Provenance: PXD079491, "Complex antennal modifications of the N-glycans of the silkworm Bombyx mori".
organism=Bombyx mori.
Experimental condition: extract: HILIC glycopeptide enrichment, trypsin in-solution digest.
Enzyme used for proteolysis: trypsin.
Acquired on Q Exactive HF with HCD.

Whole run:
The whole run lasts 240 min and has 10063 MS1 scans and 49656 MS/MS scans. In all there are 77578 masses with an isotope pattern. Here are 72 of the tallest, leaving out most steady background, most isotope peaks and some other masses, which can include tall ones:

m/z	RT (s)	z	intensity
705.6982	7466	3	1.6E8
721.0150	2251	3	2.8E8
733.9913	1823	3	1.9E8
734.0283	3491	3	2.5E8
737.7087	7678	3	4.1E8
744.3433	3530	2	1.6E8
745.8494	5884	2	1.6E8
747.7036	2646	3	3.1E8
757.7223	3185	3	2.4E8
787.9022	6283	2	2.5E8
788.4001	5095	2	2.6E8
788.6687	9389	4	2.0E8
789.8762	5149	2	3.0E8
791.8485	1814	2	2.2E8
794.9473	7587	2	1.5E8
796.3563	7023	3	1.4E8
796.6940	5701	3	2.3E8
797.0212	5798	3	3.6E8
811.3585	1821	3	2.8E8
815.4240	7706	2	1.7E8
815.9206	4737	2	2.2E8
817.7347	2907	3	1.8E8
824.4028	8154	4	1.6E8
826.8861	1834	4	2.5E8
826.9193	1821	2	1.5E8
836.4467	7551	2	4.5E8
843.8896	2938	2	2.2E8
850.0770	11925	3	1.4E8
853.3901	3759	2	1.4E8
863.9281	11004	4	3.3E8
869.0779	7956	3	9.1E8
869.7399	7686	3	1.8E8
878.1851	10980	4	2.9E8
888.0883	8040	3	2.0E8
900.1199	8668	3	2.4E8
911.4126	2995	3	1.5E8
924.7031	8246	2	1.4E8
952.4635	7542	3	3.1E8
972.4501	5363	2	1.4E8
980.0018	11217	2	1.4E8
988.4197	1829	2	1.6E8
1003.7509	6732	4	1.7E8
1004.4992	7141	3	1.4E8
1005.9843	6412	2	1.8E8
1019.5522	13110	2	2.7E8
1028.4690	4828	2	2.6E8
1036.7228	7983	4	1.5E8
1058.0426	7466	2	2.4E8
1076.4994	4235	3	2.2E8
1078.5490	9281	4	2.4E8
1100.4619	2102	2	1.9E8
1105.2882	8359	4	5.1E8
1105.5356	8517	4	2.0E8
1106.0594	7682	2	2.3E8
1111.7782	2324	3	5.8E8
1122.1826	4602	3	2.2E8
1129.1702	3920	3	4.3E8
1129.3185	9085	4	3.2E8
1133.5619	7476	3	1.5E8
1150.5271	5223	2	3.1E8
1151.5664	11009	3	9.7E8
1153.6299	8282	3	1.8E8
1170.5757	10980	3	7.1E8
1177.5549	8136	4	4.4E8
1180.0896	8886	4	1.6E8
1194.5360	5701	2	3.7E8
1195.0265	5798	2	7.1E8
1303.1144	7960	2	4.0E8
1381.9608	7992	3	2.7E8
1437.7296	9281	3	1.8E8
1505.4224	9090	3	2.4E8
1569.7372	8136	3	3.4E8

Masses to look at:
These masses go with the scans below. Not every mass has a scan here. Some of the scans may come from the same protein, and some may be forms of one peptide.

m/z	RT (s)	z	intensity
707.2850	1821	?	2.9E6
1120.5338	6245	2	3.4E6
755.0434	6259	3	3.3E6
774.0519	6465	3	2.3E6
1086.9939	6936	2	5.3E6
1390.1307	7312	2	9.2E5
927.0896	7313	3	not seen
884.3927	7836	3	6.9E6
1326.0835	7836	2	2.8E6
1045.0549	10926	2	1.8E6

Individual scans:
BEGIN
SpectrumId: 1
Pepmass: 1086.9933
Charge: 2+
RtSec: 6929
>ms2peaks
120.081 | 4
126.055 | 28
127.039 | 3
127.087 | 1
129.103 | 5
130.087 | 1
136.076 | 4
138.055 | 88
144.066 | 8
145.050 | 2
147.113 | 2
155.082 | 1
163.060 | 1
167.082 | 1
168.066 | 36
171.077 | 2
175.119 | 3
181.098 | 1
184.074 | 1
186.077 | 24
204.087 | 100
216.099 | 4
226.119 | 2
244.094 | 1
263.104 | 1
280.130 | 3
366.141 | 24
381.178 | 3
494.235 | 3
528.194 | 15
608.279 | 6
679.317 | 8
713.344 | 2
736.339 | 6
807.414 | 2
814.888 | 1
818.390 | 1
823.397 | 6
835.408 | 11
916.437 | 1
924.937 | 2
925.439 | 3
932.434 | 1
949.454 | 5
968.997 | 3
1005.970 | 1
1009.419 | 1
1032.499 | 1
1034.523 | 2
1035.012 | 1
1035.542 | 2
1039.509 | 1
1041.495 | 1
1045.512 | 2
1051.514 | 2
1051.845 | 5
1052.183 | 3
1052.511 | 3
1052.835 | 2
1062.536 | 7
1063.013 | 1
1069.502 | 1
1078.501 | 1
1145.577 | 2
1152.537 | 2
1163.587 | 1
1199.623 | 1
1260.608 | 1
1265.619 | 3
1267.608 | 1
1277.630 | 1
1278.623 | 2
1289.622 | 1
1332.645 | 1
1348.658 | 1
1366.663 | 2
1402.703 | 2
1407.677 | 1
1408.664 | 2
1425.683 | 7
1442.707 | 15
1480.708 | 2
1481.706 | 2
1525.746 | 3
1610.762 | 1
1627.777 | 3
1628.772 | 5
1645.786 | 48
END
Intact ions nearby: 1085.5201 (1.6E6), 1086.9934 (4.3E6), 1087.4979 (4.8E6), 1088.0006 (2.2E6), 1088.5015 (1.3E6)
Fragment assignments: nothing assigned
Leading candidate: not identified

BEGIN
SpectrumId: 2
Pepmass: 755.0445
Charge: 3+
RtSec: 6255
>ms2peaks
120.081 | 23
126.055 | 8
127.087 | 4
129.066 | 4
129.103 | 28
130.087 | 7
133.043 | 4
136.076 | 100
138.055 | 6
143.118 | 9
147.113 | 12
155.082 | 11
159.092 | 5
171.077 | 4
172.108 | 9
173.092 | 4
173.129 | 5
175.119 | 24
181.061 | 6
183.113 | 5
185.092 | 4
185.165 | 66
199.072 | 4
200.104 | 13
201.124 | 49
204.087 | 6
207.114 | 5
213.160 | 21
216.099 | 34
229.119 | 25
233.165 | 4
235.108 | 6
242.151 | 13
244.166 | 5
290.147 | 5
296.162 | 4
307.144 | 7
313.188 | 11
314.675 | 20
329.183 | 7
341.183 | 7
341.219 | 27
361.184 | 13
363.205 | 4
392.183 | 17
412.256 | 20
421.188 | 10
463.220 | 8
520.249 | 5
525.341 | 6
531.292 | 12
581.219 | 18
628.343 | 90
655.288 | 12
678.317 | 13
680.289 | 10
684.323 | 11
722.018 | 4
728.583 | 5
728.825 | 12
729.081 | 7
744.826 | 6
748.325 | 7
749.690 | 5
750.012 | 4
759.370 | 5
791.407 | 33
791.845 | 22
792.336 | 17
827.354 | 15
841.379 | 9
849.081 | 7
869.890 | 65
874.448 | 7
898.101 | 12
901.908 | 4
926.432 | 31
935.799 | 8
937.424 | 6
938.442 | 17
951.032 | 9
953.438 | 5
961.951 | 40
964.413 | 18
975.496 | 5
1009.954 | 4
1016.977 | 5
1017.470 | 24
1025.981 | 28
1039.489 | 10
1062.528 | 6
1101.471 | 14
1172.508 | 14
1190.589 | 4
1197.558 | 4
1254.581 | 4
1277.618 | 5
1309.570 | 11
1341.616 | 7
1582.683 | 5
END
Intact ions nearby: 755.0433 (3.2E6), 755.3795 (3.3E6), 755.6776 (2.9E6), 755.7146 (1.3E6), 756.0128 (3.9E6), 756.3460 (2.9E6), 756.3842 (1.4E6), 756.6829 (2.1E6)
Fragment assignments: 147.113 is y1, 307.144 is y2, 421.188 is y4, 581.219 is y5, 680.289 is y6, 827.354 is y7, 964.413 is y8, 1101.471 is y9, 1172.508 is y10, 1309.570 is y11, 655.288 is y11 2+, 748.325 is y12 2+, 1582.683 is y13, 791.845 is y13 2+, 841.379 is y14 2+, 869.890 is y15 2+, 926.432 is y16 2+, 961.951 is y17 2+, 1025.981 is y18 2+, 684.323 is y18 3+, 722.018 is y19 3+, 213.160 is b2, 341.219 is b3, 412.256 is b4, 525.341 is b5, 129.103 is y1-H2O, 130.087 is y1-NH3, 953.438 is y17-NH3 2+, 1016.977 is y18-H2O 2+, 1017.470 is y18-NH3 2+, 185.165 is a2, 242.151 is int ALG, 313.188 is int IQA, 120.081 is Imm-F, 133.043 is Imm-C(cam), 159.092 is Imm-W
Leading candidate: VIQALGVSWHAHHFVC[Carbamidomethyl]GGC[Carbamidomethyl]K
Confidence in the match: 0.99
Lower-ranked matches: none in contention

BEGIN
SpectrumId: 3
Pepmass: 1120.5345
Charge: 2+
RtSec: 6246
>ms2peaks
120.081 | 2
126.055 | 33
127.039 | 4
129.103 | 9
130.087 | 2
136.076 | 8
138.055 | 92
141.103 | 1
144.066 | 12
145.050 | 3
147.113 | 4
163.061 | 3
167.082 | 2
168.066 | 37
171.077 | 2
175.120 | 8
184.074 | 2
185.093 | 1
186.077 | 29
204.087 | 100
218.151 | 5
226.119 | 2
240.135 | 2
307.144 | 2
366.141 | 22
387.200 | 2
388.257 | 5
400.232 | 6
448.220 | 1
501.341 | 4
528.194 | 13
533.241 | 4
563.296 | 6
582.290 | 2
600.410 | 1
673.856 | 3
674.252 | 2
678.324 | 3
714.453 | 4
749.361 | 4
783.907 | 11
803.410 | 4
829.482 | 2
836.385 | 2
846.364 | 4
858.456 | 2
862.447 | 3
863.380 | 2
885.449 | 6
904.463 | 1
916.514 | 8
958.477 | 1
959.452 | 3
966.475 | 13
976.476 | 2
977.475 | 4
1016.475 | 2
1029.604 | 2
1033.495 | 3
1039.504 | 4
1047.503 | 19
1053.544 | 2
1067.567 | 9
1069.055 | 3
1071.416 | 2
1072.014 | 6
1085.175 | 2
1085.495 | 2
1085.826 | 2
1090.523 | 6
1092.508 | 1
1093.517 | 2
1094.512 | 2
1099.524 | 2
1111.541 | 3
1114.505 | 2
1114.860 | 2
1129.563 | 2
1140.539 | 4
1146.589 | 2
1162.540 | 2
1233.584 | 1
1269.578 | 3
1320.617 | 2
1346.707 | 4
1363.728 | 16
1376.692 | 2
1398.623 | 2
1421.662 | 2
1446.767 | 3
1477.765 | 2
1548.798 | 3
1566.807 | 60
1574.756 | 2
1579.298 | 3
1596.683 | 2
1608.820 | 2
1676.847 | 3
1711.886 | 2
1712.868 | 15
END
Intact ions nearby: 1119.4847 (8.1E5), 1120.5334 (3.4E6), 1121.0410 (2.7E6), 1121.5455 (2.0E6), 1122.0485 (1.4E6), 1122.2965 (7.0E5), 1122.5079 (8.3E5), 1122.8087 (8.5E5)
Fragment assignments: 147.113 is y1, 218.151 is y2, 388.257 is y4, 501.341 is y5, 600.410 is y6, 714.453 is y7, 829.482 is y8, 916.514 is y9, 1029.604 is y10, 448.220 is b4, 976.476 is b9, 1033.495 is b10, 1146.589 is b11, 129.103 is y1-H2O, 130.087 is y1-NH3, 846.364 is b8-NH3, 959.452 is b9-NH3, 1016.475 is b10-NH3, 1129.563 is b11-NH3, 307.144 is a3, 138.055 is ox HexNAc fragment, 144.066 is ox HexNAc fragment, 168.066 is ox HexNAc-2H2O, 186.077 is ox HexNAc-H2O, 204.087 is ox HexNAc, 366.141 is ox HexHexNAc, 528.194 is ox Hex2HexNAc, 783.907 is Y1 2+, 885.449 is Y2 2+, 966.475 is Y3 2+, 1047.503 is Y4 2+, 1363.728 is Y0, 1566.807 is Y1, 1712.868 is Y1+Fuc, 136.076 is Imm-Y
Leading candidate: YGNLSDNVIGIAK plus an N-glycan near 876 Da; its composition is open
Confidence in the match: 0.90
Lower-ranked matches: none in contention

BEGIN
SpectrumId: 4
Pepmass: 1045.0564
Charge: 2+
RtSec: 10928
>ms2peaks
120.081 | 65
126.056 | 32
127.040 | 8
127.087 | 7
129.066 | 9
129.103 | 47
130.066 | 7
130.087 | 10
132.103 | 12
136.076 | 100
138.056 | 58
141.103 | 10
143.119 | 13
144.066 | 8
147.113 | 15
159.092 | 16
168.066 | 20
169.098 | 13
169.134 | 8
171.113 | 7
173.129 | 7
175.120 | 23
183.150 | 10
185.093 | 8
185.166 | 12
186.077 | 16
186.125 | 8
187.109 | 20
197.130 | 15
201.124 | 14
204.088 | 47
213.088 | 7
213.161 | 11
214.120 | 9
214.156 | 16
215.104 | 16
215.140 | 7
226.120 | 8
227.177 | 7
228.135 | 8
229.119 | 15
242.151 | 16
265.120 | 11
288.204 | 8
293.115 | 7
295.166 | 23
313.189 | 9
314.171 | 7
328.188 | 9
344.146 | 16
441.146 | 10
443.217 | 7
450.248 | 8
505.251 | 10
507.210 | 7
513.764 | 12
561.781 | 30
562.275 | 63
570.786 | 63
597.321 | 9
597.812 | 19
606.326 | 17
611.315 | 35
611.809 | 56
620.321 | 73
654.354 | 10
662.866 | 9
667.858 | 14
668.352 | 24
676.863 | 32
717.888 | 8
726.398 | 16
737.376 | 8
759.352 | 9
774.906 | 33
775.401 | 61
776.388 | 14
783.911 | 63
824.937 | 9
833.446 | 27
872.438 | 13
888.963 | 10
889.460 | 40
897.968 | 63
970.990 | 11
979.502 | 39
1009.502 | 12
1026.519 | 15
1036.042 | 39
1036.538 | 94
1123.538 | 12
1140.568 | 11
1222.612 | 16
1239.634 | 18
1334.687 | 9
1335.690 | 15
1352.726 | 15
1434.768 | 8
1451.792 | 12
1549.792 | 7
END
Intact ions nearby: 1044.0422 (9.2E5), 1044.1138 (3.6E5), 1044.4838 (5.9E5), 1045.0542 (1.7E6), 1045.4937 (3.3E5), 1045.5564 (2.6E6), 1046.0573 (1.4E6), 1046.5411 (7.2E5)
Fragment assignments: 132.103 is y1, 295.166 is y2, 737.376 is y6, 888.963 is y14 2+, 242.151 is b2, 313.189 is b3, 450.248 is b4, 889.460 is b7, 1026.519 is b8, 513.764 is b8 2+, 1140.568 is b9, 570.786 is b9 2+, 1239.634 is b10, 620.321 is b10 2+, 1352.726 is b11, 676.863 is b11 2+, 1451.792 is b12, 726.398 is b12 2+, 783.911 is b13 2+, 833.446 is b14 2+, 897.968 is b15 2+, 979.502 is b16 2+, 759.352 is b6-NH3, 872.438 is b7-NH3, 1009.502 is b8-NH3, 505.251 is b8-NH3 2+, 1123.538 is b9-NH3, 561.781 is b9-H2O 2+, 562.275 is b9-NH3 2+, 1222.612 is b10-NH3, 611.315 is b10-H2O 2+, 611.809 is b10-NH3 2+, 1335.690 is b11-NH3, 667.858 is b11-H2O 2+, 668.352 is b11-NH3 2+, 1434.768 is b12-NH3, 717.888 is b12-NH3 2+, 1549.792 is b13-NH3, 774.906 is b13-H2O 2+, 775.401 is b13-NH3 2+, 824.937 is b14-NH3 2+, 970.990 is b16-NH3 2+, 214.156 is a2, 1036.042 is p-H2O 2+, 1036.538 is p-NH3 2+, 185.166 is int VI-CO, 186.125 is int NV-CO, 187.109 is int VD-CO, 201.124 is int VE-CO, 213.161 is int VI, 214.120 is int NV, 215.104 is int VD, 229.119 is int VE, 265.120 is int EY-CO, 293.115 is int EY, 314.171 is int VDV, 328.188 is int IVD, 344.146 is int DVE, 443.217 is int VDVE, 507.210 is int DVEY, 136.076 is Imm-Y
Leading candidate: QLAHYYLHNVIVDVEYL
Confidence in the match: 0.99
Lower-ranked matches: none in contention

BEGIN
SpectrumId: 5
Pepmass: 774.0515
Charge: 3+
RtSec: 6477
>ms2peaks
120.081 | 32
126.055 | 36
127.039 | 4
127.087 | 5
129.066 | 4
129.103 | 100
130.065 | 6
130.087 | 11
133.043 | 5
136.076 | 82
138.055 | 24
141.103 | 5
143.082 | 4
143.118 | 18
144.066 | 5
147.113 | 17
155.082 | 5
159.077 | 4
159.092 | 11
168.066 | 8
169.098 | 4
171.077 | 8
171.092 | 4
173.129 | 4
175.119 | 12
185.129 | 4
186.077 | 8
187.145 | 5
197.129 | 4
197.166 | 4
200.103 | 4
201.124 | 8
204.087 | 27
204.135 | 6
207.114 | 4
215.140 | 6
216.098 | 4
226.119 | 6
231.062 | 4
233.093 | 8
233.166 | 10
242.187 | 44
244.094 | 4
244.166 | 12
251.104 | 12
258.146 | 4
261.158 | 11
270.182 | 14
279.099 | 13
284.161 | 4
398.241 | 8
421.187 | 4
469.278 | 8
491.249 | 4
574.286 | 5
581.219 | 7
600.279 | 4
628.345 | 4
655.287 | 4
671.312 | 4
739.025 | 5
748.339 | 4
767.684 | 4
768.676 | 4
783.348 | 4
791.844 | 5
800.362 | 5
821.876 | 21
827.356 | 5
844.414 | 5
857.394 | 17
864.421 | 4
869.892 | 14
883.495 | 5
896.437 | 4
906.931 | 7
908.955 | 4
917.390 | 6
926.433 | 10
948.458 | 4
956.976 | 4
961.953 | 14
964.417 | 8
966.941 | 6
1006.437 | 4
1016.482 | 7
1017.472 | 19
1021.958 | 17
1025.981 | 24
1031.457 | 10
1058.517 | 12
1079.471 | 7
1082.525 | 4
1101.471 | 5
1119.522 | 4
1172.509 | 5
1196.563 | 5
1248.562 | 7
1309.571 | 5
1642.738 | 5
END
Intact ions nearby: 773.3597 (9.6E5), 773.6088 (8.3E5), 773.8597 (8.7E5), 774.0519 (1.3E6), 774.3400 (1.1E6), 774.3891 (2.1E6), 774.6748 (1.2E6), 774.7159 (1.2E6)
Compared with scan 2, the neutral mass is about 57.02 Da heavier. Recurring here: scan 2's y10, y11, y11 2+, y13 2+, y15 2+, y16 2+, y17 2+ and y18 2+. Shifted by that mass: that scan's b2 to 270.182, b3 to 398.241, b4 to 469.278.
Fragment assignments: 147.113 is y1, 421.187 is y4, 581.219 is y5, 827.356 is y7, 964.417 is y8, 1101.471 is y9, 1172.509 is y10, 1309.571 is y11, 655.287 is y11 2+, 791.844 is y13 2+, 869.892 is y15 2+, 926.433 is y16 2+, 961.953 is y17 2+, 1025.981 is y18 2+, 1082.525 is y19 2+, 270.182 is b2, 398.241 is b3, 469.278 is b4, 130.087 is y1-NH3, 1017.472 is y18-NH3 2+, 129.103 is a1, 242.187 is a2, 120.081 is Imm-F, 133.043 is Imm-C(cam), 159.092 is Imm-W
Leading candidate: [Carbamidomethyl]-VIQALGVSWHAHHFVC[Carbamidomethyl]GGC[Carbamidomethyl]K
Confidence in the match: 0.80
Lower-ranked matches: none in contention

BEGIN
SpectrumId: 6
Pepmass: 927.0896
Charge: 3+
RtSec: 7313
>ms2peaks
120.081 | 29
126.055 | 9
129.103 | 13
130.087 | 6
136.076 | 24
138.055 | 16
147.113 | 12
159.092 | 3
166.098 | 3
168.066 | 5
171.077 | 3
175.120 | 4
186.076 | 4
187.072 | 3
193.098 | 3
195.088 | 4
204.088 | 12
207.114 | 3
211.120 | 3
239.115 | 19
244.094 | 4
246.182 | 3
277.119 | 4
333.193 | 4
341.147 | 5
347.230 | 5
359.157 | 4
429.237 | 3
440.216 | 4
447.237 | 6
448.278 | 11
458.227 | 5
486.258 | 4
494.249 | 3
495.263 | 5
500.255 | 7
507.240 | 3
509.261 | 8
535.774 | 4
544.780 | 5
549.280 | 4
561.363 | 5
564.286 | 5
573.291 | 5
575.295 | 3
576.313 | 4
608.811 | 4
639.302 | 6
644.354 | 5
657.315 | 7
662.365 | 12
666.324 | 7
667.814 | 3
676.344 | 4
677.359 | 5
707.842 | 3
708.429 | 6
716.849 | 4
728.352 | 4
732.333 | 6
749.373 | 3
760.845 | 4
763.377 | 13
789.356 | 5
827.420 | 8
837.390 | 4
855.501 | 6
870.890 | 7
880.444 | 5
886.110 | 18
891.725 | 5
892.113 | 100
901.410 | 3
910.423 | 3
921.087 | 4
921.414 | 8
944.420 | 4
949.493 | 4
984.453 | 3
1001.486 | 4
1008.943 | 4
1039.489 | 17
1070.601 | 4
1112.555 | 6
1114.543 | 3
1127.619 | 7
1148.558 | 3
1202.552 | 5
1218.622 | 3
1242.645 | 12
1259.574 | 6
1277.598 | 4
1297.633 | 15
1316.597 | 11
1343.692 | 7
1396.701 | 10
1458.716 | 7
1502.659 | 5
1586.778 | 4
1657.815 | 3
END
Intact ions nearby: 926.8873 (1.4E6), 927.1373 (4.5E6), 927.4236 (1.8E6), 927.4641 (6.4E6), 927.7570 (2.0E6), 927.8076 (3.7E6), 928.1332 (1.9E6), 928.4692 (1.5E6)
Fragment assignments: 147.113 is y1, 333.193 is y2, 447.237 is y3, 575.295 is y4, 676.344 is y5, 763.377 is y6, 1039.489 is y8, 1202.552 is y9, 1259.574 is y10, 1316.597 is y11, 1502.659 is y13, 494.249 is b4, 657.315 is b5, 728.352 is b6, 827.420 is b7, 1001.486 is b9, 1148.558 is b10, 1277.598 is b11, 639.302 is b11 2+, 667.814 is b12 2+, 732.333 is b13 2+, 760.845 is b14 2+, 789.356 is b15 2+, 870.890 is b16 2+, 944.420 is b17 2+, 1008.943 is b18 2+, 129.103 is y1-H2O, 130.087 is y1-NH3, 239.115 is b4-NH3 2+, 984.453 is b9-NH3, 921.087 is p-H2O 3+, 921.414 is p-NH3 3+, 244.094 is int GEG, 120.081 is Imm-F, 136.076 is Imm-Y, 159.092 is Imm-W
Leading candidate: KNNHYAVSSFEGEGGYFESTQNWK
Confidence in the match: 0.99
Lower-ranked matches: none in contention

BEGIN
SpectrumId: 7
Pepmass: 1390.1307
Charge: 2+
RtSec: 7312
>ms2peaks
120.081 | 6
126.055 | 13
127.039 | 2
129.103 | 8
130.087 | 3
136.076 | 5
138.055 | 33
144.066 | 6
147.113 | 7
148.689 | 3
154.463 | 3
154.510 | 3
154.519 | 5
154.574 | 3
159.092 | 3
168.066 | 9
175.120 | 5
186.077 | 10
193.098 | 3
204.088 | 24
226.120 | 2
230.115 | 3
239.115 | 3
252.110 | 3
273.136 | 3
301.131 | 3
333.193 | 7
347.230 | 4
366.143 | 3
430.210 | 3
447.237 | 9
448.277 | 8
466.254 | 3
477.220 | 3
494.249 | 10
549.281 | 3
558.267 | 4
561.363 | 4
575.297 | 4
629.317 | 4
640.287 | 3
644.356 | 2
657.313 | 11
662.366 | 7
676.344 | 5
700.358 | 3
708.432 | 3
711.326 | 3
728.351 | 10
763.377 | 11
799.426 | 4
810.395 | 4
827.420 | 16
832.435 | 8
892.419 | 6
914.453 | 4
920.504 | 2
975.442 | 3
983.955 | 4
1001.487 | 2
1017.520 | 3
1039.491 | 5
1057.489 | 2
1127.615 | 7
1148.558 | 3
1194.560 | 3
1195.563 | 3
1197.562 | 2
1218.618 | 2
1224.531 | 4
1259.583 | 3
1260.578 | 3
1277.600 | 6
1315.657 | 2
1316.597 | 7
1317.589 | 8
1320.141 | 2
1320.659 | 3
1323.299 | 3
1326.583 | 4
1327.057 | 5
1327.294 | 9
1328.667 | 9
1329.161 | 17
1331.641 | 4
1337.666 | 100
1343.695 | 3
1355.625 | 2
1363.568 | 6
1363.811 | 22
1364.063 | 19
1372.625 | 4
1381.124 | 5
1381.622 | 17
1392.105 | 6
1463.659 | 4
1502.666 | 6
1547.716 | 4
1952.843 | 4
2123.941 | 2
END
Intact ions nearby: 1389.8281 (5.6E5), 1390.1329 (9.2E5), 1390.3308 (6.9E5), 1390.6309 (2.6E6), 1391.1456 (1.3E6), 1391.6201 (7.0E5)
Same neutral mass as scan 6, at another charge and at about the same time. Shared peaks include that scan's y3, y4, y5, y6, y8, y10, y11 and y13.
Fragment assignments: 147.113 is y1, 333.193 is y2, 447.237 is y3, 575.297 is y4, 676.344 is y5, 763.377 is y6, 892.419 is y7, 1039.491 is y8, 1259.583 is y10, 1316.597 is y11, 1502.666 is y13, 1952.843 is y17, 494.249 is b4, 657.313 is b5, 728.351 is b6, 827.420 is b7, 914.453 is b8, 1001.487 is b9, 1148.558 is b10, 1277.600 is b11, 1463.659 is b13, 129.103 is y1-H2O, 130.087 is y1-NH3, 430.210 is y3-NH3, 558.267 is y4-NH3, 226.120 is b2-NH3, 477.220 is b4-NH3, 640.287 is b5-NH3, 711.326 is b6-NH3, 810.395 is b7-NH3, 1260.578 is b11-NH3, 1317.589 is b12-NH3, 466.254 is a4, 629.317 is a5, 700.358 is a6, 799.426 is a7, 1381.124 is p-H2O 2+, 1381.622 is p-NH3 2+, 120.081 is Imm-F, 136.076 is Imm-Y, 159.092 is Imm-W
Leading candidate: KNNHYAVSSFEGEGGYFESTQNWK
Confidence in the match: 0.99
Lower-ranked matches: none in contention

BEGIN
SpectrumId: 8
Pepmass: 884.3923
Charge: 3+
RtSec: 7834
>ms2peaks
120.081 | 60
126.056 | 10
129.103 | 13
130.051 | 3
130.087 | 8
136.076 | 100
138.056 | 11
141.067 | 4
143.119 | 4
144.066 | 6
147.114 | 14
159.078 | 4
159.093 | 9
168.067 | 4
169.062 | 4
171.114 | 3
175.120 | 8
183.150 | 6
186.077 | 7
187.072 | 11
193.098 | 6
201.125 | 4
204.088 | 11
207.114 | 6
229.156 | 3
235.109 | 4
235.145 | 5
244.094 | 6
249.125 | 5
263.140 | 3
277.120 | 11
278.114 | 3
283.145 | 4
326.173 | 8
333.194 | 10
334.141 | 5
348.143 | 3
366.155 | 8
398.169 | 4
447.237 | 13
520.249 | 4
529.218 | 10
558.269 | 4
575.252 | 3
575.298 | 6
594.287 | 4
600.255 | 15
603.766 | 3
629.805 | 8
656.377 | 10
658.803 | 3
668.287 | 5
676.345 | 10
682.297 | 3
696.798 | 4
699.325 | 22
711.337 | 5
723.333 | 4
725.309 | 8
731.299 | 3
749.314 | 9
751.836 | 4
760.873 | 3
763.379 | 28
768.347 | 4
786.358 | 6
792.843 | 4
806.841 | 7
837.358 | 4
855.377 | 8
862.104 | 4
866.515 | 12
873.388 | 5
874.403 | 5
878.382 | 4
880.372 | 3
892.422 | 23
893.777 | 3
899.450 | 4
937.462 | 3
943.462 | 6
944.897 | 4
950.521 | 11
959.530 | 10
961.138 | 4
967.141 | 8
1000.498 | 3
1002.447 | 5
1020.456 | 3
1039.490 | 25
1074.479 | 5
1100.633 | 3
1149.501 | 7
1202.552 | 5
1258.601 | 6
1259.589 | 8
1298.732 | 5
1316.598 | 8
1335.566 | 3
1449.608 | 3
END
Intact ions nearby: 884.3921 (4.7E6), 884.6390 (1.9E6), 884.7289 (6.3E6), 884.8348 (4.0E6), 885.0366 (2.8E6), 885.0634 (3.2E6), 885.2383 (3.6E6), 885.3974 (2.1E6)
Relative to scan 7, the neutral mass is about 128.09 Da lighter. Recurring here: scan 7's y2, y3, y4, y5, y6, y7, y8 and y11. Moved by the same mass: that scan's b4 to 366.155 (b3 here), b5 to 529.218 (b4 here), b6 to 600.255 (b5 here), b7 to 699.325 (b6 here), b8 to 786.358 (b7 here).
Fragment assignments: 147.114 is y1, 333.194 is y2, 447.237 is y3, 575.298 is y4, 676.345 is y5, 763.379 is y6, 892.422 is y7, 1039.490 is y8, 520.249 is y8 2+, 1202.552 is y9, 1316.598 is y11, 658.803 is y11 2+, 751.836 is y13 2+, 366.155 is b3, 529.218 is b4, 600.255 is b5, 699.325 is b6, 786.358 is b7, 873.388 is b8, 1020.456 is b9, 1149.501 is b10, 575.252 is b10 2+, 603.766 is b11 2+, 1335.566 is b12, 668.287 is b12 2+, 696.798 is b13 2+, 1449.608 is b14, 725.309 is b14 2+, 806.841 is b15 2+, 880.372 is b16 2+, 944.897 is b17 2+, 129.103 is y1-H2O, 130.087 is y1-NH3, 558.269 is y4-NH3, 874.403 is y7-H2O, 348.143 is b3-H2O, 682.297 is b6-NH3, 768.347 is b7-H2O, 855.377 is b8-H2O, 1002.447 is b9-H2O, 878.382 is p-H2O 3+, 143.119 is int AV-CO, 159.078 is int EG-CO, 169.062 is int EG-H2O, 171.114 is int AV, 187.072 is int EG, 207.114 is int YA-CO, 235.109 is int YA, 244.094 is int GEG, 249.125 is int FE-CO, 277.120 is int FE, 278.114 is int GGY, 334.141 is int FEG, 120.081 is Imm-F, 136.076 is Imm-Y, 159.093 is Imm-W
Leading candidate: NNHYAVSSFEGEGGYFESTQNWK
Confidence in the match: 0.99
Lower-ranked matches: none in contention

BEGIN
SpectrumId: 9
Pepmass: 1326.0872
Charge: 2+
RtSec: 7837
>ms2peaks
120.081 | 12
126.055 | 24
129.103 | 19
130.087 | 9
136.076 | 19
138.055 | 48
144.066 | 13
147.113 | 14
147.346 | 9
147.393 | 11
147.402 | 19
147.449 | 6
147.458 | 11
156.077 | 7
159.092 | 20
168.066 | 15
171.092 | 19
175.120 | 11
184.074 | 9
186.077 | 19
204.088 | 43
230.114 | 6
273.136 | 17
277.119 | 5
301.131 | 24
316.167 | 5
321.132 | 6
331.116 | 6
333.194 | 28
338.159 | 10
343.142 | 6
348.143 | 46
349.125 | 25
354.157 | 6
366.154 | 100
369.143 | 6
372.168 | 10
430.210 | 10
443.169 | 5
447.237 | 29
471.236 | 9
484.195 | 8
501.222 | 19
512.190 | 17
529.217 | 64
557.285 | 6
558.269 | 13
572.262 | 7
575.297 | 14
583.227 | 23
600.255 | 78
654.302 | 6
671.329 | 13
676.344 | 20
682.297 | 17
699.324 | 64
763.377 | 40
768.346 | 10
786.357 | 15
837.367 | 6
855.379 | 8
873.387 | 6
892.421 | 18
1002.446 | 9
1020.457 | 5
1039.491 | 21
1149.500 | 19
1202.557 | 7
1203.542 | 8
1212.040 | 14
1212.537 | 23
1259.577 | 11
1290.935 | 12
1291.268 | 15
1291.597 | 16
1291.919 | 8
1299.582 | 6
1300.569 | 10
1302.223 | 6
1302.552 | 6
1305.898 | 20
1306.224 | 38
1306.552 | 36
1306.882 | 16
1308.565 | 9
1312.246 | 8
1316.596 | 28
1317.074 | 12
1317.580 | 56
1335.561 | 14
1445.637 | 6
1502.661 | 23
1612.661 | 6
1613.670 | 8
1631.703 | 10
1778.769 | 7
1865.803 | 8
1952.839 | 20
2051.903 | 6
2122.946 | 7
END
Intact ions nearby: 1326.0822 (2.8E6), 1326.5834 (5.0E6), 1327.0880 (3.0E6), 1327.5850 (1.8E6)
The same neutral mass as scan 8, in a different charge state and at about the same time. The peaks in common include scan 8's y3, y4, y5, y6, y7, y8, y9 and y11.
Fragment assignments: 147.113 is y1, 333.194 is y2, 447.237 is y3, 575.297 is y4, 676.344 is y5, 763.377 is y6, 892.421 is y7, 1039.491 is y8, 1202.557 is y9, 1259.577 is y10, 1316.596 is y11, 1445.637 is y12, 1502.661 is y13, 1631.703 is y14, 1778.769 is y15, 1865.803 is y16, 1952.839 is y17, 2051.903 is y18, 2122.946 is y19, 1212.040 is y21 2+, 366.154 is b3, 529.217 is b4, 600.255 is b5, 699.324 is b6, 786.357 is b7, 873.387 is b8, 1020.457 is b9, 1149.500 is b10, 1335.561 is b12, 1612.661 is b15, 129.103 is y1-H2O, 130.087 is y1-NH3, 316.167 is y2-NH3, 430.210 is y3-NH3, 557.285 is y4-H2O, 558.269 is y4-NH3, 348.143 is b3-H2O, 349.125 is b3-NH3, 512.190 is b4-NH3, 583.227 is b5-NH3, 682.297 is b6-NH3, 768.346 is b7-H2O, 855.379 is b8-H2O, 1002.446 is b9-H2O, 338.159 is a3, 501.222 is a4, 572.262 is a5, 671.329 is a6, 1317.074 is p-H2O 2+, 230.114 is int TQ, 273.136 is int HY-CO, 277.119 is int FE, 301.131 is int HY, 372.168 is int HYA, 471.236 is int HYAV, 120.081 is Imm-F, 136.076 is Imm-Y, 159.092 is Imm-W, 1212.537 is y21 2+ 13C, 1613.670 is b15 13C
Leading candidate: NNHYAVSSFEGEGGYFESTQNWK
Confidence in the match: 0.99
Lower-ranked matches: none in contention

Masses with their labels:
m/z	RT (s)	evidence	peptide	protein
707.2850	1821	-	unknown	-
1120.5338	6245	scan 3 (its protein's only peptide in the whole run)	YGNLSDNVIGIAK with an N-glycan of about 876 Da, composition not settled	Uncharacterized protein (A0A8R2LY18) (rests on one peptide)
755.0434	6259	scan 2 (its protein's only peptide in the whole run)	VIQALGVSWHAHHFVC[Carbamidomethyl]GGC[Carbamidomethyl]K	LIM zinc-binding domain-containing protein (A0A8R2QXF8) (rests on one peptide)
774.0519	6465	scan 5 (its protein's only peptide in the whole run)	[Carbamidomethyl]-VIQALGVSWHAHHFVC[Carbamidomethyl]GGC[Carbamidomethyl]K (uncertain)	LIM zinc-binding domain-containing protein (A0A8R2QXF8), if the peptide is right (rests on one peptide)
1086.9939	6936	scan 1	unknown	-
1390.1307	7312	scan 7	KNNHYAVSSFEGEGGYFESTQNWK	Poxin (H9JU86)
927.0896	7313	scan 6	KNNHYAVSSFEGEGGYFESTQNWK	Poxin (H9JU86)
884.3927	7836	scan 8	NNHYAVSSFEGEGGYFESTQNWK	Poxin (H9JU86)
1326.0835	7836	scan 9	NNHYAVSSFEGEGGYFESTQNWK	Poxin (H9JU86)
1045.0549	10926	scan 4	QLAHYYLHNVIVDVEYL	Poxin (H9JU86)

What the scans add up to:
- Scans 4, 6, 7, 8 and 9: 3 peptides of Poxin (H9JU86). These scans cover residues 157-180 and 239-255 of its 255 residues.